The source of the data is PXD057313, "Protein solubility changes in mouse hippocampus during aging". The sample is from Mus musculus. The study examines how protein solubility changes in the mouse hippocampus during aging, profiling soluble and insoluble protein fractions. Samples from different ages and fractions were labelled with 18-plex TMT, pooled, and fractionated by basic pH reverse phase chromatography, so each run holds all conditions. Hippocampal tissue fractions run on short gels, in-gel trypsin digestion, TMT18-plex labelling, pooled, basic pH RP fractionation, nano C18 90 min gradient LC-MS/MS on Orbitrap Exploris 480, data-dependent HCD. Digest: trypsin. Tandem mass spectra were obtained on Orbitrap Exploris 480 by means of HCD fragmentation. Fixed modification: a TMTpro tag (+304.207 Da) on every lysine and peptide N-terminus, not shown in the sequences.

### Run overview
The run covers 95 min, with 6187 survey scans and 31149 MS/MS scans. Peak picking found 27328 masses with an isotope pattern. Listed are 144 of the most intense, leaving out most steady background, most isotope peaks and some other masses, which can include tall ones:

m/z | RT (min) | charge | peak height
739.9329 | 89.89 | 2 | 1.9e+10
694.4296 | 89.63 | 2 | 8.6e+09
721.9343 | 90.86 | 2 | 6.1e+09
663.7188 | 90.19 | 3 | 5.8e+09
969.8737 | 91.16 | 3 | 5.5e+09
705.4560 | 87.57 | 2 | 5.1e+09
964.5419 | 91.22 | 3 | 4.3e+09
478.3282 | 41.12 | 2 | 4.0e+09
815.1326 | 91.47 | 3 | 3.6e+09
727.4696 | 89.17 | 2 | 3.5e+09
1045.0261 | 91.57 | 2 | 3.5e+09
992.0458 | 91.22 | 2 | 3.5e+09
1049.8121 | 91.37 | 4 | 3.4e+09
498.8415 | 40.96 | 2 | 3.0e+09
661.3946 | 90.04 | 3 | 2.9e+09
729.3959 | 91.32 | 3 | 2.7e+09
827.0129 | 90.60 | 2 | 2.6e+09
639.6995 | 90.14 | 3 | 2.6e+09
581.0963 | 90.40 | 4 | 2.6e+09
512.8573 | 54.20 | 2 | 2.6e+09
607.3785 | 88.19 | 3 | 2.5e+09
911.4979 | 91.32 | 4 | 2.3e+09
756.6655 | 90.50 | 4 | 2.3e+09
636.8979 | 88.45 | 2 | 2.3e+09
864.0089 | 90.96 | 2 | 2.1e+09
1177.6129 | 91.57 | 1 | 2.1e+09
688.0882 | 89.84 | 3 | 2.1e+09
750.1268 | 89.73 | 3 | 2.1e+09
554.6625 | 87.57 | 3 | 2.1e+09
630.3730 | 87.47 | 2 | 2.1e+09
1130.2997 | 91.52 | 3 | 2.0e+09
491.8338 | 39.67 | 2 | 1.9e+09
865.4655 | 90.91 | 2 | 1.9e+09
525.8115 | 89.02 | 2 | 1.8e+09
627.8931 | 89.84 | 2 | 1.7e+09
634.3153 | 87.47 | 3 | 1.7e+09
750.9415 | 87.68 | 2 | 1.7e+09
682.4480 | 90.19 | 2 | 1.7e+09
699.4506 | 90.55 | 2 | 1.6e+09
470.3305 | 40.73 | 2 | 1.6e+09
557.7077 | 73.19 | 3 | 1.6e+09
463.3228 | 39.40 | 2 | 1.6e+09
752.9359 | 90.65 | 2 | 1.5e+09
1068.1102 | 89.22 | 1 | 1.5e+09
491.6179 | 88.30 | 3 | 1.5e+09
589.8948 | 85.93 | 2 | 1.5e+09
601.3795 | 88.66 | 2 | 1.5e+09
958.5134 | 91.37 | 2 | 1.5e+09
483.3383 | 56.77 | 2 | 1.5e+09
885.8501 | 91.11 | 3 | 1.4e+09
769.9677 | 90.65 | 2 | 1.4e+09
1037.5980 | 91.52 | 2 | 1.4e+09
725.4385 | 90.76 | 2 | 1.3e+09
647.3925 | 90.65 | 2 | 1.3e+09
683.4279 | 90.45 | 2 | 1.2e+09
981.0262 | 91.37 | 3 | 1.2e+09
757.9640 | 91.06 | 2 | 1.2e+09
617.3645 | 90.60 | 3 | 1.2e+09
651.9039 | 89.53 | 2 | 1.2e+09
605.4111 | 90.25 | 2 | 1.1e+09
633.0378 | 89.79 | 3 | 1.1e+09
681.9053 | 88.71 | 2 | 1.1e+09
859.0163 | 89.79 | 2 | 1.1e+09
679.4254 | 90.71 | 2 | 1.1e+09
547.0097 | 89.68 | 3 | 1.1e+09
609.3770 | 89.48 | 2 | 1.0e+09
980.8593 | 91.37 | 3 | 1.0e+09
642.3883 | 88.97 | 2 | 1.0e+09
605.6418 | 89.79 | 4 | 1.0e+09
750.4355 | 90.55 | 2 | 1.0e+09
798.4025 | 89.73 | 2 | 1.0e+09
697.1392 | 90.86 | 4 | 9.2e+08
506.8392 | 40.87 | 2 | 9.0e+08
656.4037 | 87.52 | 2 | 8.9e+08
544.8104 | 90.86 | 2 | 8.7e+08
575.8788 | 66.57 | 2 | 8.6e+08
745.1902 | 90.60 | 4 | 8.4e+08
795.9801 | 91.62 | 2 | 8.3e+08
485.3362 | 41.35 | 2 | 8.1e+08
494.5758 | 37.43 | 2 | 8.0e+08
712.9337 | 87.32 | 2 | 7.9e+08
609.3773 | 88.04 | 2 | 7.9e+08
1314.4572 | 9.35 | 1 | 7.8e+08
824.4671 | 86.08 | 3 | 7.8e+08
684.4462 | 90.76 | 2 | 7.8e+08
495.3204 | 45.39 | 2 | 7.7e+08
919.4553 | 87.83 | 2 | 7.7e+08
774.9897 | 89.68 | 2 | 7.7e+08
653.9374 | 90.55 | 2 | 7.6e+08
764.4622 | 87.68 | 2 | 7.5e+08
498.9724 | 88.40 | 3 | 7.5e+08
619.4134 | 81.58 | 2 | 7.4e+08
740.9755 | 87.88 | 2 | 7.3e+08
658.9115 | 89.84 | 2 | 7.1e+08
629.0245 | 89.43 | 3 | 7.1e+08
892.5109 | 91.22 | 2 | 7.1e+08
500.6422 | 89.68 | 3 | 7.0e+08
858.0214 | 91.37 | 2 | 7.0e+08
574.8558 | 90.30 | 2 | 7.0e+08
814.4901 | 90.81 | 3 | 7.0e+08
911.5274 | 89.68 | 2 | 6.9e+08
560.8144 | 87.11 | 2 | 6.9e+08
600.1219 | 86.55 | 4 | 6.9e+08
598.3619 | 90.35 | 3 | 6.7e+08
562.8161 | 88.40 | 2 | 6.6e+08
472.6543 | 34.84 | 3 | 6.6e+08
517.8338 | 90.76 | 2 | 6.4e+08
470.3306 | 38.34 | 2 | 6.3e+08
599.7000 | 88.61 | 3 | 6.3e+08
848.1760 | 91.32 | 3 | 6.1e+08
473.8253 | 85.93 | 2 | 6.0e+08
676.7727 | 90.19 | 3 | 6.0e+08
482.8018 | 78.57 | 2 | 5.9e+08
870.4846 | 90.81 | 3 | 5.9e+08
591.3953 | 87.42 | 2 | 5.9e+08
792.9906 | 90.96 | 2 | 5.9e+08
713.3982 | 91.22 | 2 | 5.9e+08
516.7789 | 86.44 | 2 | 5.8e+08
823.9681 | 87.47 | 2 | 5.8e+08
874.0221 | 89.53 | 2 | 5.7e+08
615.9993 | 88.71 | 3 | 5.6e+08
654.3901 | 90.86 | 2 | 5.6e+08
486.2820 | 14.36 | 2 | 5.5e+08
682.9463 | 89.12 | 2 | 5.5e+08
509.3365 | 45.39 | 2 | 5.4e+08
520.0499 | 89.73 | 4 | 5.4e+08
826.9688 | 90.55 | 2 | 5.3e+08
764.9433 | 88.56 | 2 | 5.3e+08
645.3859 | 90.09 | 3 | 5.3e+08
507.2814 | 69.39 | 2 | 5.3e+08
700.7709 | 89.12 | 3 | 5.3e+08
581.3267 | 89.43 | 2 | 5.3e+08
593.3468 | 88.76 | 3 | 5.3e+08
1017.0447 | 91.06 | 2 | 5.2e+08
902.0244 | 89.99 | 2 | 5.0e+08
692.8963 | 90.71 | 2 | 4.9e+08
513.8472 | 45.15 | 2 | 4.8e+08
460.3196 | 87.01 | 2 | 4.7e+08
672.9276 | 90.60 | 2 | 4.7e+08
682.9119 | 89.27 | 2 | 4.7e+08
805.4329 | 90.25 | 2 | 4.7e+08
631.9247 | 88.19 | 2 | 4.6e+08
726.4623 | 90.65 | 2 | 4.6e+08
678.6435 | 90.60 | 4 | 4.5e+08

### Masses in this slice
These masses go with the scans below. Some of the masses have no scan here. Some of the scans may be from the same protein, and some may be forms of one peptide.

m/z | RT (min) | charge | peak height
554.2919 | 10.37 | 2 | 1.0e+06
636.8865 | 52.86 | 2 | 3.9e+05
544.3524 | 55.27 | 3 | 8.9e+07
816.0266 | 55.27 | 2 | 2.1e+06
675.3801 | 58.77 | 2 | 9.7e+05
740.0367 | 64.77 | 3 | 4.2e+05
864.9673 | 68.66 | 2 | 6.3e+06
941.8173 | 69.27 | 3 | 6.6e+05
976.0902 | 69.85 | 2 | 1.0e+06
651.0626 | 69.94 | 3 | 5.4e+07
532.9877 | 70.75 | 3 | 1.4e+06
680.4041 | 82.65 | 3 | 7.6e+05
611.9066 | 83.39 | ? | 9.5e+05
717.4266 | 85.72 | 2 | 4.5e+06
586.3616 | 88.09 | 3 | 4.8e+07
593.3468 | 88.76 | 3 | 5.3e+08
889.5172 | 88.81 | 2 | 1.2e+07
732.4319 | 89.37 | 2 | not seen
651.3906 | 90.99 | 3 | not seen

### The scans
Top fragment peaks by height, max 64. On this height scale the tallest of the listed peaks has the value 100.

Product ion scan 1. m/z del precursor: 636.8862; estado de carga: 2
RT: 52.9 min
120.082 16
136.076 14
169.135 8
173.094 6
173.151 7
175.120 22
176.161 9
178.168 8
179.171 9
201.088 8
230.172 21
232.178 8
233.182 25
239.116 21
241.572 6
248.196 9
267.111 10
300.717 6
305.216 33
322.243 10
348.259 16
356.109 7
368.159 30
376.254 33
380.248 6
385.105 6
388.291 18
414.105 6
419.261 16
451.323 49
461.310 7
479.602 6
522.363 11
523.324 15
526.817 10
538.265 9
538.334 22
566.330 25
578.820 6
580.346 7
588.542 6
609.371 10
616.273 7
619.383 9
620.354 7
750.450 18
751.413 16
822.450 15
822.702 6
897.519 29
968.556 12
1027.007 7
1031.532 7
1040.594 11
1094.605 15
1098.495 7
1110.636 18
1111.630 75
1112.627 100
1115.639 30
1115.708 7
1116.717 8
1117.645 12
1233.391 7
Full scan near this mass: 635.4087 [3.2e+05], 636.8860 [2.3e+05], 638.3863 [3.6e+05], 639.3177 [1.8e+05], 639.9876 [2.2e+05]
Peak labels: 451.323 is y1 +K | 522.363 is y2 +A | 750.450 is y5 +GGN | 897.519 is y6 +F | 376.254 is b1 +A | 523.324 is b2 +F | 580.346 is b3 +G | 751.413 is b5 +GN | 822.450 is b6 +A | 619.383 is y3-17 | 348.259 is a1 | 120.082 is immonium F | 305.216 is tag ion
Putative peptide: AFGGNAK
P(correct): 0.90

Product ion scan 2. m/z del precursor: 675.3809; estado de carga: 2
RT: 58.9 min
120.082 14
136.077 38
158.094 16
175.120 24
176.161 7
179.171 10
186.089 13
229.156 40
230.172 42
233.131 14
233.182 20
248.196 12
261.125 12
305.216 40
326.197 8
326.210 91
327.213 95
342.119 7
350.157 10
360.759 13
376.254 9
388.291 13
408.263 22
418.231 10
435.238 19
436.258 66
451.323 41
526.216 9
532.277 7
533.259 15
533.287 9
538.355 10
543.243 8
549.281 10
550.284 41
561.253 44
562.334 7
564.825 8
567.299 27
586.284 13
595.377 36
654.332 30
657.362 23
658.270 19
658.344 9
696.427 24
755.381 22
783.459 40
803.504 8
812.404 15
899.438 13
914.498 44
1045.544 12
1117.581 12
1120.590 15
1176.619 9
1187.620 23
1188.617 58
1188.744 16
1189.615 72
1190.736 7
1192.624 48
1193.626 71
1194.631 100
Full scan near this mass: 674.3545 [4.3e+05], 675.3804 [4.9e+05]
Peak labels: 451.323 is y1 +K | 538.355 is y2 +S | 595.377 is y3 +G | 696.427 is y4 +T | 783.459 is y5 +S | 914.498 is y6 +M | 436.258 is b1 +M | 567.299 is b2 +M | 654.332 is b3 +S | 755.381 is b4 +T | 812.404 is b5 +G | 899.438 is b6 +S | 408.263 is a1 | 305.216 is tag ion
Putative peptide: MMSTGSK
P(correct): 0.99

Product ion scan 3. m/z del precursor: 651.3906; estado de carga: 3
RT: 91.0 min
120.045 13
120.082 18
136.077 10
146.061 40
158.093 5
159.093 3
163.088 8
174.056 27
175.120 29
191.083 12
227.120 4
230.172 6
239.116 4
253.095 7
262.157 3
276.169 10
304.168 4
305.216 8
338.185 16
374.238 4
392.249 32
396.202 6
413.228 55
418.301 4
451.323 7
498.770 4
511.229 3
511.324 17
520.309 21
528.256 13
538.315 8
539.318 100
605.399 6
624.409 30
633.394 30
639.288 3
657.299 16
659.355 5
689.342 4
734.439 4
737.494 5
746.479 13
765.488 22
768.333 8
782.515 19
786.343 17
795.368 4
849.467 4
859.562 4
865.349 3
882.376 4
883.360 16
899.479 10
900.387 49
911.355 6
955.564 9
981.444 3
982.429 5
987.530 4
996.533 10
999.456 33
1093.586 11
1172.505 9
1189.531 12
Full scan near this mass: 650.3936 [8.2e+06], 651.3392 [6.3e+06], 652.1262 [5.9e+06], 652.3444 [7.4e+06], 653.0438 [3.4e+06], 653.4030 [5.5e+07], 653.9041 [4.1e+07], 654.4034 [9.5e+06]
Peak labels: 175.120 is y1 +R | 338.185 is y2 +Y | 689.342 is y5 +HVD | 899.479 is y7 +PI | 996.533 is y8 +P | 498.770 is y8^2 | 1093.586 is y9 +P | 392.249 is b1 +S | 520.309 is b2 +Q | 633.394 is b3 +L | 746.479 is b4 +I | 859.562 is b5 +L | 158.093 is y1-17 | 605.399 is a3 | 659.355 is internal PPIHVD | 136.077 is immonium Y | 305.216 is tag ion
Putative peptide: SQLILPPPIHVDYR
P(correct): 0.90

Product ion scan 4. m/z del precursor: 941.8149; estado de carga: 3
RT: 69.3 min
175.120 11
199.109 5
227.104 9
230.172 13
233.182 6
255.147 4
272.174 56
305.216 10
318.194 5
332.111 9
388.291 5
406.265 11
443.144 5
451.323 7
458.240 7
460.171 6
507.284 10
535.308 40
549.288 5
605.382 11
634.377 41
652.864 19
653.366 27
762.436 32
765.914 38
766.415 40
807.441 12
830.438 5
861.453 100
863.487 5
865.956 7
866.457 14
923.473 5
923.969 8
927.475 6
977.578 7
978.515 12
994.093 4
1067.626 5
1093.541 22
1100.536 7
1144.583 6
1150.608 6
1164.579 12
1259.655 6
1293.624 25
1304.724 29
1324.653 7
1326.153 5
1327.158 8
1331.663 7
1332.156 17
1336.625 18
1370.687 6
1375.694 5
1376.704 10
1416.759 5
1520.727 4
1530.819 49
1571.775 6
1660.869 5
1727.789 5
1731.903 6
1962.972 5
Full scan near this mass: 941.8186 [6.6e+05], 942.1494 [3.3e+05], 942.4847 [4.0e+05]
Peak labels: 175.120 is y1 +R | 272.174 is y2 +P | 458.240 is y4 +GE | 977.578 is y6 +SK | 1304.724 is y9 +PTE | 652.864 is y9^2 | 1530.819 is y11 +PE | 765.914 is y11^2 | 830.438 is y12^2 +E | 865.956 is y13^2 +A | 923.473 is y14^2 +D | 406.265 is b1 +T | 535.308 is b2 +E | 634.377 is b3 +V | 762.436 is b4 +Q | 863.487 is b5 +T | 978.515 is b6 +D | 1093.541 is b7 +D | 1164.579 is b8 +A | 1293.624 is b9 +E | 255.147 is y2-17 | 199.109 is internal PT | 227.104 is internal EP | 332.111 is internal TDD | 460.171 is internal QTDD | 305.216 is tag ion | 653.366 is y9^2 M+1 | 766.415 is y11^2 M+1 | 866.457 is y13^2 M+1 | 923.969 is y14^2 M+1
Putative peptide: TEVQTDDAEPEPTESKGEPR
P(correct): 0.99

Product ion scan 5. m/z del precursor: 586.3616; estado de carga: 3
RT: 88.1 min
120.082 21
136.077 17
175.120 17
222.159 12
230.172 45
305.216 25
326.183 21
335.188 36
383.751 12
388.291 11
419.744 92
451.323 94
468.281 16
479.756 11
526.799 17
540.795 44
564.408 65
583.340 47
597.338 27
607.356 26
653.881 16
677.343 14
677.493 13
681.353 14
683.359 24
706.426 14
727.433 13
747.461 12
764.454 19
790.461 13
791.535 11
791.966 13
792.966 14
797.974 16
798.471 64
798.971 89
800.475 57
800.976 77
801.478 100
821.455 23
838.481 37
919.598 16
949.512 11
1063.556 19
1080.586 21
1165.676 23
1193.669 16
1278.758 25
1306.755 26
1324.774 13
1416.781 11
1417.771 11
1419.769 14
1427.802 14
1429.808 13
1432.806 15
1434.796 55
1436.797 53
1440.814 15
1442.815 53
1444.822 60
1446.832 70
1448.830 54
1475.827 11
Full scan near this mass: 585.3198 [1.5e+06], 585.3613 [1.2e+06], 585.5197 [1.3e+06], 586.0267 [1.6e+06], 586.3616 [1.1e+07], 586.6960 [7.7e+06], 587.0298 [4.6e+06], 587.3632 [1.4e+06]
Peak labels: 451.323 is y1 +K | 564.408 is y2 +L | 677.493 is y3 +L | 791.535 is y4 +N | 919.598 is y5 +Q | 468.281 is b1 +Y | 838.481 is b4 +RVD | 419.744 is b4^2 | 1080.586 is b6 +QN | 540.795 is b6^2 | 1193.669 is b7 +L | 597.338 is b7^2 | 1306.755 is b8 +L | 653.881 is b8^2 | 607.356 is b2-17 | 706.426 is b3-17 | 821.455 is b4-17 | 949.512 is b5-17 | 1063.556 is b6-17 | 1165.676 is a7 | 1278.758 is a8 | 136.077 is immonium Y | 305.216 is tag ion
Putative peptide: YRVDQNLLK
P(correct): 0.99

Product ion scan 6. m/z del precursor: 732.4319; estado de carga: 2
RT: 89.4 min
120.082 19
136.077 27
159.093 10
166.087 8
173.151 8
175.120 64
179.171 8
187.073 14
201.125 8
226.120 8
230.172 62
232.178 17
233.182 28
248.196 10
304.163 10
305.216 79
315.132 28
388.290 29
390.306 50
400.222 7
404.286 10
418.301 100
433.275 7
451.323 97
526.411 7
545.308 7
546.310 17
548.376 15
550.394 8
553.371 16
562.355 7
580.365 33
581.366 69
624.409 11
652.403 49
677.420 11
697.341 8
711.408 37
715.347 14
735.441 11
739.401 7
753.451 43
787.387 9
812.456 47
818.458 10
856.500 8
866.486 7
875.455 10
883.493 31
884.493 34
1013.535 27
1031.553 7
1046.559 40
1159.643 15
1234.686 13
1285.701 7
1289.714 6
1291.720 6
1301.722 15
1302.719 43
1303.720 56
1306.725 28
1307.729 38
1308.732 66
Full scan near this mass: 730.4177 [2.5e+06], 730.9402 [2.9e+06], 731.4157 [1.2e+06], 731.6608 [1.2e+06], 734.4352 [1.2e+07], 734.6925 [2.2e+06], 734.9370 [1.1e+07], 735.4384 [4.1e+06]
Peak labels: 451.323 is y1 +K | 580.365 is y2 +E | 711.408 is y3 +M | 812.456 is y4 +T | 883.493 is y5 +A | 1046.559 is y6 +Y | 418.301 is b1 +L | 581.366 is b2 +Y | 652.403 is b3 +A | 753.451 is b4 +T | 884.493 is b5 +M | 1013.535 is b6 +E | 562.355 is y2-18 | 735.441 is b4-18 | 866.486 is b5-18 | 390.306 is a1 | 553.371 is a2 | 624.409 is a3 | 856.500 is a5 | 136.077 is immonium Y | 305.216 is tag ion
Putative peptide: LYATMEK
P(correct): 0.99

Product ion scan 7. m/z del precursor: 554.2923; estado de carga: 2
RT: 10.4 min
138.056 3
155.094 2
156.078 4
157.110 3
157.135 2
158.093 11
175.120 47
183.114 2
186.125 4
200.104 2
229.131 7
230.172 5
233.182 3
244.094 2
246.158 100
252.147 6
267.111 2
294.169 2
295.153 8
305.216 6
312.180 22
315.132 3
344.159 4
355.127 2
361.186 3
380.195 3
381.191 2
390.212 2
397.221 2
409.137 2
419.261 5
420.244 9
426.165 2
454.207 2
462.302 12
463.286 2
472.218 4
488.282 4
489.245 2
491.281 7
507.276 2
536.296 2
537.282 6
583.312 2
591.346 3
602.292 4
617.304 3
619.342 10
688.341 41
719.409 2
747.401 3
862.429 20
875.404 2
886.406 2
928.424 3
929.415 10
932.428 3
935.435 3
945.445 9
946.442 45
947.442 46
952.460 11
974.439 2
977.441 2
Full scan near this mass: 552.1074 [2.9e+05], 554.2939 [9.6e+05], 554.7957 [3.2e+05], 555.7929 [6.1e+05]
Peak labels: 175.120 is y1 +R | 246.158 is y2 +A | 361.186 is y3 +D | 489.245 is y4 +Q | 617.304 is y5 +Q | 688.341 is y6 +A | 420.244 is b1 +D | 491.281 is b2 +A | 619.342 is b3 +Q | 747.401 is b4 +Q | 862.429 is b5 +D | 157.110 is y1-18 | 158.093 is y1-17 | 229.131 is y2-17 | 344.159 is y3-17 | 472.218 is y4-17 | 463.286 is a2 | 591.346 is a3 | 719.409 is a4 | 200.104 is internal AQ | 244.094 is internal QD | 315.132 is internal QDA | 305.216 is tag ion
Putative peptide: DAQQDAR
P(correct): 0.99

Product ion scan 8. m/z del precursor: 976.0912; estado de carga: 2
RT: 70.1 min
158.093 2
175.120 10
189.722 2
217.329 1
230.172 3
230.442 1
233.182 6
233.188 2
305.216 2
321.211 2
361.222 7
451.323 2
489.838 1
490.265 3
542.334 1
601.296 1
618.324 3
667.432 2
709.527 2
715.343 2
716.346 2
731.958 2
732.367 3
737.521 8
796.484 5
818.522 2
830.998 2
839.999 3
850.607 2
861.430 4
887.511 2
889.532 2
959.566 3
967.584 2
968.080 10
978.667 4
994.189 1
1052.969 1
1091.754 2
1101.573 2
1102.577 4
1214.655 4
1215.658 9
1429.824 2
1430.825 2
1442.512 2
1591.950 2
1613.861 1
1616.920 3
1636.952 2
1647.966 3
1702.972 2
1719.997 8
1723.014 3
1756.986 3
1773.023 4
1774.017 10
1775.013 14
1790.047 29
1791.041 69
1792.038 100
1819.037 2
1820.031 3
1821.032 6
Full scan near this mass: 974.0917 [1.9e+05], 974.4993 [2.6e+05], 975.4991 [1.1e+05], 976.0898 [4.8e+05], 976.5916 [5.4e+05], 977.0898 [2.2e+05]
Peak labels: 175.120 is y1 +R | 361.222 is y3 +SV | 490.265 is y4 +E | 618.324 is y5 +Q | 732.367 is y6 +N | 1101.573 is y9 +QLQ | 1214.655 is y10 +L | 737.521 is b1 +K | 850.607 is b2 +L | 978.667 is b3 +Q | 1091.754 is b4 +L | 667.432 is b6^2 +QN | 158.093 is y1-17 | 601.296 is y5-17 | 715.343 is y6-17 | 709.527 is a1 | 967.584 is parent-17^2 | 305.216 is tag ion
Putative peptide: KLQLQNQESVR
P(correct): 0.90

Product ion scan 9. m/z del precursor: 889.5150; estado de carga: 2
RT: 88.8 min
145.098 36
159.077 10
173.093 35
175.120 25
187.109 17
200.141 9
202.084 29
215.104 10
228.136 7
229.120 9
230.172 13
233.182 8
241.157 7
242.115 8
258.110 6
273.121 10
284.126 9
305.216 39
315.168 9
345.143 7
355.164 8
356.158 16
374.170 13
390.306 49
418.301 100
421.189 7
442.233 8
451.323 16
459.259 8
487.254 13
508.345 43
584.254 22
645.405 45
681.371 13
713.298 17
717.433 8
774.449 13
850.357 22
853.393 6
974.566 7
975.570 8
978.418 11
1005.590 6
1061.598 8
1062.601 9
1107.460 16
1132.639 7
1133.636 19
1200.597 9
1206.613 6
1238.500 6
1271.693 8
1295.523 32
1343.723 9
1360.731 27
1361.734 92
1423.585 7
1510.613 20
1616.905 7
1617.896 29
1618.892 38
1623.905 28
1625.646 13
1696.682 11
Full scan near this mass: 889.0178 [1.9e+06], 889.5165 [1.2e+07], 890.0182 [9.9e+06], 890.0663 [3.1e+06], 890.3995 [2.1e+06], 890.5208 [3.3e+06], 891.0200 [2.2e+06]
Peak labels: 451.323 is y1 +K | 508.345 is y2 +G | 645.405 is y3 +H | 774.449 is y4 +E | 974.566 is y6 +SL | 1061.598 is y7 +S | 1132.639 is y8 +A | 1360.731 is y10 +PM | 418.301 is b1 +L | 717.433 is b4 +PMA | 1133.636 is b8 | 390.306 is a1 | 305.216 is tag ion | 1062.601 is y7 M+1
Putative peptide: LPMASSLEHGK
P(correct): 0.99

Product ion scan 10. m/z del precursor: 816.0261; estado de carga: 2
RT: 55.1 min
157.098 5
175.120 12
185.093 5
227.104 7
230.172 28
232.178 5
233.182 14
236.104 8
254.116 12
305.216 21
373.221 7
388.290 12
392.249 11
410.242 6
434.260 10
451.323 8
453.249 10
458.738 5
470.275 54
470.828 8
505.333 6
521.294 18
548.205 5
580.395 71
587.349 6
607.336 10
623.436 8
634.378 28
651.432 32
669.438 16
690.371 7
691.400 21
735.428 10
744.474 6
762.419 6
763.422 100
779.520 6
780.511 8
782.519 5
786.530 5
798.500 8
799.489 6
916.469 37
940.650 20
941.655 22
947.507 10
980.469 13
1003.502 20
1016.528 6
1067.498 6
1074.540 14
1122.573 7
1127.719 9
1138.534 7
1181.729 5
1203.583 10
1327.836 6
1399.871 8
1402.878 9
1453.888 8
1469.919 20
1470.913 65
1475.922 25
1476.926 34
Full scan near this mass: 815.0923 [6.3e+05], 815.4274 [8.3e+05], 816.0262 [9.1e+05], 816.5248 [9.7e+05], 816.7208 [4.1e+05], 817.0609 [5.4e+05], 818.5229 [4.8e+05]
Peak labels: 451.323 is y1 +K | 940.650 is y3 +GK | 392.249 is b1 +S | 505.333 is b2 +L | 691.400 is b4 +AD | 305.216 is tag ion | 941.655 is y3 M+1
Putative peptide: SLADGKK
P(correct): 0.85

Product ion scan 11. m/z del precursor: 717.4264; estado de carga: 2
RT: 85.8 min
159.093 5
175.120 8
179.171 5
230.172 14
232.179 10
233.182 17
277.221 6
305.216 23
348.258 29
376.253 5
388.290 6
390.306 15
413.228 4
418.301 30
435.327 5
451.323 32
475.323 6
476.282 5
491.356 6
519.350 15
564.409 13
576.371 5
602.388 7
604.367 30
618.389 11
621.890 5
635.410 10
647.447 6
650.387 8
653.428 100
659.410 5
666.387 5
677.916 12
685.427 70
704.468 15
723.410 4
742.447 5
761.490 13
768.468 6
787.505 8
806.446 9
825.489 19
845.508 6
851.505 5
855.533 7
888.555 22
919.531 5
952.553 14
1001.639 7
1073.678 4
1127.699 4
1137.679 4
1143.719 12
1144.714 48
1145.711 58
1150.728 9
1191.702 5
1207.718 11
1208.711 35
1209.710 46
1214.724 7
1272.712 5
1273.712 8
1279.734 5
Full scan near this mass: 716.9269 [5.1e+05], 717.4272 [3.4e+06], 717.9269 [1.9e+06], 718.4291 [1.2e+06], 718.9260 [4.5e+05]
Peak labels: 451.323 is y1 +K | 564.409 is y2 +L | 768.468 is y4 +GM[Oxidation] | 418.301 is b1 +L | 519.350 is b2 +T | 666.387 is b3 +M[Oxidation] | 723.410 is b4 +G | 647.447 is y3-64 | 704.468 is y4-64 | 851.505 is y5-64 | 952.553 is y6-64 | 602.388 is b3-64 | 659.410 is b4-64 | 806.446 is b5-64 | 919.531 is b6-64 | 390.306 is a1 | 491.356 is a2 | 685.427 is parent-64^2 | 305.216 is tag ion
Putative peptide: LTM[Oxidation]GM[Oxidation]LK
P(correct): 0.90

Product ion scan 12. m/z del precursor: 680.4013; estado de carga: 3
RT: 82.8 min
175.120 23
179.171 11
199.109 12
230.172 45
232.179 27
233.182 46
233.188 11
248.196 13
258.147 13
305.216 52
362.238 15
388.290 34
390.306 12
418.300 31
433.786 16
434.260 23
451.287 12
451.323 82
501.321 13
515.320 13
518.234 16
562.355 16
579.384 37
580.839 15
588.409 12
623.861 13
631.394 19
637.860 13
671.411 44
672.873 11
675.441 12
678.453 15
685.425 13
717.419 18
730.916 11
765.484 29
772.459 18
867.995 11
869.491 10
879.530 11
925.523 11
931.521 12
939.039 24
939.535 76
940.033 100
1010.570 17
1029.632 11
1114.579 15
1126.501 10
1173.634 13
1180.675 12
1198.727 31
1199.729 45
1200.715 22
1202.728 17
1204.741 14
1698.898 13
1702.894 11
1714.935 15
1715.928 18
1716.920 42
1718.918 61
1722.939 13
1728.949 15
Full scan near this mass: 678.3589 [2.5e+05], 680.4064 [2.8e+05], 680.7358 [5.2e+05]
Peak labels: 451.323 is y1 +K | 579.384 is y2 +Q | 678.453 is y3 +V | 765.484 is y4 +S | 879.530 is y5 +N | 1010.570 is y6 +M | 1173.634 is y7 +Y | 434.260 is b1 +E | 433.786 is b2^2 +K | 1029.632 is b3 +Y | 515.320 is b3^2 | 580.839 is b4^2 +M | 637.860 is b5^2 +N | 730.916 is b7^2 +SV | 562.355 is y2-17 | 305.216 is tag ion
Putative peptide: EKYMNSVQK
P(correct): 0.99

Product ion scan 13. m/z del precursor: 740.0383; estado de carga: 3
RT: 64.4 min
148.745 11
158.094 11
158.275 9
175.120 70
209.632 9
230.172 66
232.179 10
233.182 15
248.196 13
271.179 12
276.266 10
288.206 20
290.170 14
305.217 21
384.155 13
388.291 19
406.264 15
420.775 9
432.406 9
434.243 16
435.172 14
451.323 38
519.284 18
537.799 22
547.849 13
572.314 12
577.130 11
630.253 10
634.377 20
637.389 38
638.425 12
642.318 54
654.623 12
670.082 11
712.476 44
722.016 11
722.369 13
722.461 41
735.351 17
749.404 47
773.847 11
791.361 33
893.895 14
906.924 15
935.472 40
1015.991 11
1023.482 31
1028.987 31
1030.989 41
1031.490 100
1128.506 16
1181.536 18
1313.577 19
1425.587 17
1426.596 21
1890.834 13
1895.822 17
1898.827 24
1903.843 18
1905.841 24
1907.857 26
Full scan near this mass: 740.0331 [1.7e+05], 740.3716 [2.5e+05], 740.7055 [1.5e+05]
Peak labels: 451.323 is y1 +K | 637.389 is y3 +GE | 519.284 is y6^2 +RED | 642.318 is y8^2 +MD | 735.351 is y10^2 +AD | 906.924 is y13^2 +VED | 406.264 is b1 +T | 634.377 is b3 +VE | 749.404 is b4 +D | 935.472 is b6 +AD | 1181.536 is b8 +MD | 791.361 is b11^2 +RED | 305.217 is tag ion
Putative peptide: TVEDADMDREDGEK
P(correct): 0.98

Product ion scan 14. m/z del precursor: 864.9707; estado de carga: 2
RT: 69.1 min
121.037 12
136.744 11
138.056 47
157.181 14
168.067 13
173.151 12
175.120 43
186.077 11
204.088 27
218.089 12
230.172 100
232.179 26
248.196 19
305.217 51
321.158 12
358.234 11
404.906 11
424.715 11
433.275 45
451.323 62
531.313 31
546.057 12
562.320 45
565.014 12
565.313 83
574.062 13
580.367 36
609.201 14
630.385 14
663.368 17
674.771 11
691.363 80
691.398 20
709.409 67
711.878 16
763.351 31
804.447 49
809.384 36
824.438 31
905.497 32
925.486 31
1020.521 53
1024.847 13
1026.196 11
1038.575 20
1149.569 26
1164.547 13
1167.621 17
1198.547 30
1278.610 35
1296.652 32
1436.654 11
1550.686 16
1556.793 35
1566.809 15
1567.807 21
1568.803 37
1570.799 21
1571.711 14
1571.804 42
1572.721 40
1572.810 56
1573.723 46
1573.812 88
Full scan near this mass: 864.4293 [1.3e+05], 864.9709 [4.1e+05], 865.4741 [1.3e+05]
Peak labels: 451.323 is y1 +K | 580.367 is y2 +E | 709.409 is y3 +E | 824.438 is y4 +D | 925.486 is y5 +T | 1038.575 is y6 +L | 1167.621 is y7 +E | 1296.652 is y8 +E | 433.275 is b1 +Q | 562.320 is b2 +E | 691.363 is b3 +E | 804.447 is b4 +L | 905.497 is b5 +T | 1020.521 is b6 +D | 1149.569 is b7 +E | 1278.610 is b8 +E | 691.398 is y3-18 | 663.368 is a3 | 305.217 is tag ion
Putative peptide: QEELTDEEK
P(correct): 0.99

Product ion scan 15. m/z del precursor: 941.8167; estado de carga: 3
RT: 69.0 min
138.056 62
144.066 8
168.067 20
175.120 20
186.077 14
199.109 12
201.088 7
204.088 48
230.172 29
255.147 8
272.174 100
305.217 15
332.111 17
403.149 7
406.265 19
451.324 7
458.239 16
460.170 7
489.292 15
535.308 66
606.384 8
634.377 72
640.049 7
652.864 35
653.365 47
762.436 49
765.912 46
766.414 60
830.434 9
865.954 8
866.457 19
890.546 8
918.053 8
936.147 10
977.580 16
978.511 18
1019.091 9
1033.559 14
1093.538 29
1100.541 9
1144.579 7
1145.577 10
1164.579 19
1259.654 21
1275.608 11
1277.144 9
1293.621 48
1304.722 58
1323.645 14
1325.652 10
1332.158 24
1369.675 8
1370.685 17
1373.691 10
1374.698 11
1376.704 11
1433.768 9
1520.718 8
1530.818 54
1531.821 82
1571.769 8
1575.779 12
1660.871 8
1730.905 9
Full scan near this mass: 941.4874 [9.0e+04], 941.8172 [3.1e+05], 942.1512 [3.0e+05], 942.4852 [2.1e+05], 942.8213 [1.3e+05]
Same precursor as scan 4 and at about the same time. The peaks in common include that scan's y4, y6, y9, y9^2, y11, y11^2, y12^2 and y13^2.
Peak labels: 175.120 is y1 +R | 272.174 is y2 +P | 458.239 is y4 +GE | 890.546 is y5 +K | 977.580 is y6 +S | 489.292 is y6^2 | 1304.722 is y9 +PTE | 652.864 is y9^2 | 1433.768 is y10 +E | 1530.818 is y11 +P | 765.912 is y11^2 | 830.434 is y12^2 +E | 1730.905 is y13 +A | 865.954 is y13^2 | 406.265 is b1 +T | 535.308 is b2 +E | 634.377 is b3 +V | 762.436 is b4 +Q | 978.511 is b6 +TD | 1093.538 is b7 +D | 1164.579 is b8 +A | 1293.621 is b9 +E | 255.147 is y2-17 | 1275.608 is b9-18 | 606.384 is a3 | 936.147 is parent-17^3 | 199.109 is internal PT | 201.088 is internal AE | 332.111 is internal TDD | 403.149 is internal TDDA | 460.170 is internal QTDD | 305.217 is tag ion | 653.365 is y9^2 M+1 | 766.414 is y11^2 M+1 | 1531.821 is y11 M+1
Putative peptide: TEVQTDDAEPEPTESKGEPR
P(correct): 0.99

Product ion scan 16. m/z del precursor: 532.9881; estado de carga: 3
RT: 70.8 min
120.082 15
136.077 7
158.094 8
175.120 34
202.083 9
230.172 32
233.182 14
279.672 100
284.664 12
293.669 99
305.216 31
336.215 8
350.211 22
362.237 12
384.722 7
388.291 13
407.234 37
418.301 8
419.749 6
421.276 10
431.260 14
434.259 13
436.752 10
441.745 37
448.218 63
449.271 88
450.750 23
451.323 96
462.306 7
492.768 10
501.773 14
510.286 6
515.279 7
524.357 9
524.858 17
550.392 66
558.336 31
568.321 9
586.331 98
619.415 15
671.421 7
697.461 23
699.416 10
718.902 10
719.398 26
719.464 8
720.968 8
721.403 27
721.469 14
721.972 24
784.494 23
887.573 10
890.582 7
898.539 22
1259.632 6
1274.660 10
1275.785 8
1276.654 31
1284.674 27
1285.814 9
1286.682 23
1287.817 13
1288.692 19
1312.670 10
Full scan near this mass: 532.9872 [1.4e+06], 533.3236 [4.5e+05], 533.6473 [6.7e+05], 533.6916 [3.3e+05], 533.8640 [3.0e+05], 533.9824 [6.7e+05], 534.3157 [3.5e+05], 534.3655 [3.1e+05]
Peak labels: 451.323 is y1 +K | 550.392 is y2 +V | 697.461 is y3 +F | 784.494 is y4 +S | 898.539 is y5 +N | 362.237 is b1 +G | 449.271 is b2 +S | 586.331 is b3 +H | 293.669 is b3^2 | 699.416 is b4 +L | 350.211 is b4^2 | 407.234 is b5^2 +N | 450.750 is b6^2 +S | 431.260 is b2-18 | 568.321 is b3-18 | 284.664 is b3-18^2 | 441.745 is b6-18^2 | 515.279 is b7-18^2 | 421.276 is a2 | 558.336 is a3 | 671.421 is a4 | 202.083 is internal NS | 120.082 is immonium F | 305.216 is tag ion
Putative peptide: GSHLNSFVK
P(correct): 0.99

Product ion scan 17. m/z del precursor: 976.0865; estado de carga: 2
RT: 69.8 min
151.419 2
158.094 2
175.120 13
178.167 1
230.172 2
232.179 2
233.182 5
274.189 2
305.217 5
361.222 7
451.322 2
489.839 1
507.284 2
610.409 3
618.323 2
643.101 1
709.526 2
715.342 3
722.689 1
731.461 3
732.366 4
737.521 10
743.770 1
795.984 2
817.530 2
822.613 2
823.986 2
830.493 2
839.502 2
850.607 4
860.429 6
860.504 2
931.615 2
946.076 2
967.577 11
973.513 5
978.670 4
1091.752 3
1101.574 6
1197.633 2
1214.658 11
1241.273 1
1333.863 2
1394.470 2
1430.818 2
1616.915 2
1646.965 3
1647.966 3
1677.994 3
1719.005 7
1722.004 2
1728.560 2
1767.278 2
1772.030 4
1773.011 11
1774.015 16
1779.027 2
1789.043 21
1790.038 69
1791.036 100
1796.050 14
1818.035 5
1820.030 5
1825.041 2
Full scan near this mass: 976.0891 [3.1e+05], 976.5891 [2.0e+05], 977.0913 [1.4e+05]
Same precursor as scan 8 and at about the same time. Recurring here: scan 8's b3, b4, y1, y3, y5, y6, y9 and y10.
Peak labels: 175.120 is y1 +R | 274.189 is y2 +V | 361.222 is y3 +S | 618.323 is y5 +QE | 732.366 is y6 +N | 860.429 is y7 +Q | 973.513 is y8 +L | 1101.574 is y9 +Q | 1214.658 is y10 +L | 737.521 is b1 +K | 850.607 is b2 +L | 978.670 is b3 +Q | 1091.752 is b4 +L | 610.409 is b5^2 +Q | 1333.863 is b6 +N | 731.461 is b7^2 +Q | 795.984 is b8^2 +E | 1677.994 is b9 +S | 839.502 is b9^2 | 158.094 is y1-17 | 715.342 is y6-17 | 1197.633 is y10-17 | 830.493 is b9-18^2 | 709.526 is a1 | 822.613 is a2 | 967.577 is parent-17^2 | 305.217 is tag ion
Putative peptide: KLQLQNQESVR
P(correct): 0.99

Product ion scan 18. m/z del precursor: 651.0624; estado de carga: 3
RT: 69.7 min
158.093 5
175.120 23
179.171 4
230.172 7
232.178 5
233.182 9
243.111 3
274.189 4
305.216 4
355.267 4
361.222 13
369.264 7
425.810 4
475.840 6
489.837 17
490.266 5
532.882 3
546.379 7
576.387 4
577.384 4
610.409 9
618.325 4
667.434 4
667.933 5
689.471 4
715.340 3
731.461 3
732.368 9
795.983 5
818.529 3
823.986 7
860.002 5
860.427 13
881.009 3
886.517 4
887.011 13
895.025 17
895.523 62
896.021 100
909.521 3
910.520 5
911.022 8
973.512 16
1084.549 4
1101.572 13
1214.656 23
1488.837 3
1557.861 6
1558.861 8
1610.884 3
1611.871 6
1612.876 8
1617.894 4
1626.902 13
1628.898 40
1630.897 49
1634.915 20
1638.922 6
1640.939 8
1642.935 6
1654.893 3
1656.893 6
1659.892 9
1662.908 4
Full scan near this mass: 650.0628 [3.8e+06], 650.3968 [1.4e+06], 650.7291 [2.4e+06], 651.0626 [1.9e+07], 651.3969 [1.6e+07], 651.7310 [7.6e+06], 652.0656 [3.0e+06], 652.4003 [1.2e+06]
The same neutral mass as scan 8, in a different charge state and at about the same time. The peaks in common include that scan's b6^2, y1, y3, y4, y5, y6, y9 and y10.
Peak labels: 175.120 is y1 +R | 274.189 is y2 +V | 361.222 is y3 +S | 490.266 is y4 +E | 618.325 is y5 +Q | 732.368 is y6 +N | 860.427 is y7 +Q | 973.512 is y8 +L | 1101.572 is y9 +Q | 1214.656 is y10 +L | 369.264 is b1^2 +K | 425.810 is b2^2 +L | 489.837 is b3^2 +Q | 546.379 is b4^2 +L | 610.409 is b5^2 +Q | 667.434 is b6^2 +N | 731.461 is b7^2 +Q | 795.983 is b8^2 +E | 158.093 is y1-17 | 715.340 is y6-17 | 1084.549 is y9-17 | 305.216 is tag ion | 667.933 is b6^2 M+1
Putative peptide: KLQLQNQESVR
P(correct): 0.99

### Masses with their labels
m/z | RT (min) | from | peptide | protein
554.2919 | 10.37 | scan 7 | DAQQDAR | Smc3
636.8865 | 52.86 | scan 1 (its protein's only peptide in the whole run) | AFGGNAK | Isg20l2 (rests on one peptide)
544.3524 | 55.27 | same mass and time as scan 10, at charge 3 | SLADGKK | Sptbn2
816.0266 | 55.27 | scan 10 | SLADGKK | Sptbn2
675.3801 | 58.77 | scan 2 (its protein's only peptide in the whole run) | MMSTGSK | Cpd (rests on one peptide)
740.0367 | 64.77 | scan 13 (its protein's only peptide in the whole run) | TVEDADMDREDGEK | Anapc5 (rests on one peptide)
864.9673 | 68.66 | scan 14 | QEELTDEEK | Rph3a
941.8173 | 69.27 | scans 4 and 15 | TEVQTDDAEPEPTESKGEPR | Crebbp
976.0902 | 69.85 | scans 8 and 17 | KLQLQNQESVR | a variant or close relative of Srcin1
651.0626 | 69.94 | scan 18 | KLQLQNQESVR | a variant or close relative of Srcin1
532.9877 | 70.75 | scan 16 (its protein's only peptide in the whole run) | GSHLNSFVK | Sytl2 (rests on one peptide)
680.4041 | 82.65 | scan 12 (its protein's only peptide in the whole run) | EKYMNSVQK | Erbin (rests on one peptide)
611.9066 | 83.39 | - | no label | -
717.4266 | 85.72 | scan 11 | LTM[Oxidation]GM[Oxidation]LK | Srcin1
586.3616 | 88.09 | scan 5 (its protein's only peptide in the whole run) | YRVDQNLLK | Thop1 (rests on one peptide)
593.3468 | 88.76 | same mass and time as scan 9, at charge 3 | LPMASSLEHGK | Sptbn2
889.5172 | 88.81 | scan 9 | LPMASSLEHGK | Sptbn2
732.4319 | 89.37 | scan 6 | LYATMEK | Crebbp (or a close relative)
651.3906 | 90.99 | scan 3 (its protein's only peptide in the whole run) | SQLILPPPIHVDYR | Gtf2h3 (rests on one peptide)

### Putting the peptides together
- Scans 4, 6 and 15: 2 peptides of Histone lysine acetyltransferase CREBBP (Crebbp, P45481). These scans cover residues 1000-1019 and 1622-1628 of its 2441 residues. 1 of the peptides could also come from a close relative.
- Scans 8, 11, 17 and 18: 2 peptides of SRC kinase signaling inhibitor 1 (Srcin1, Q9QWI6) or of its close relatives.
- Scans 9 and 10: 2 peptides of Spectrin beta chain (Sptbn2, Q68FG2). These scans cover residues 945-951 and 1508-1518 of its 2388 residues.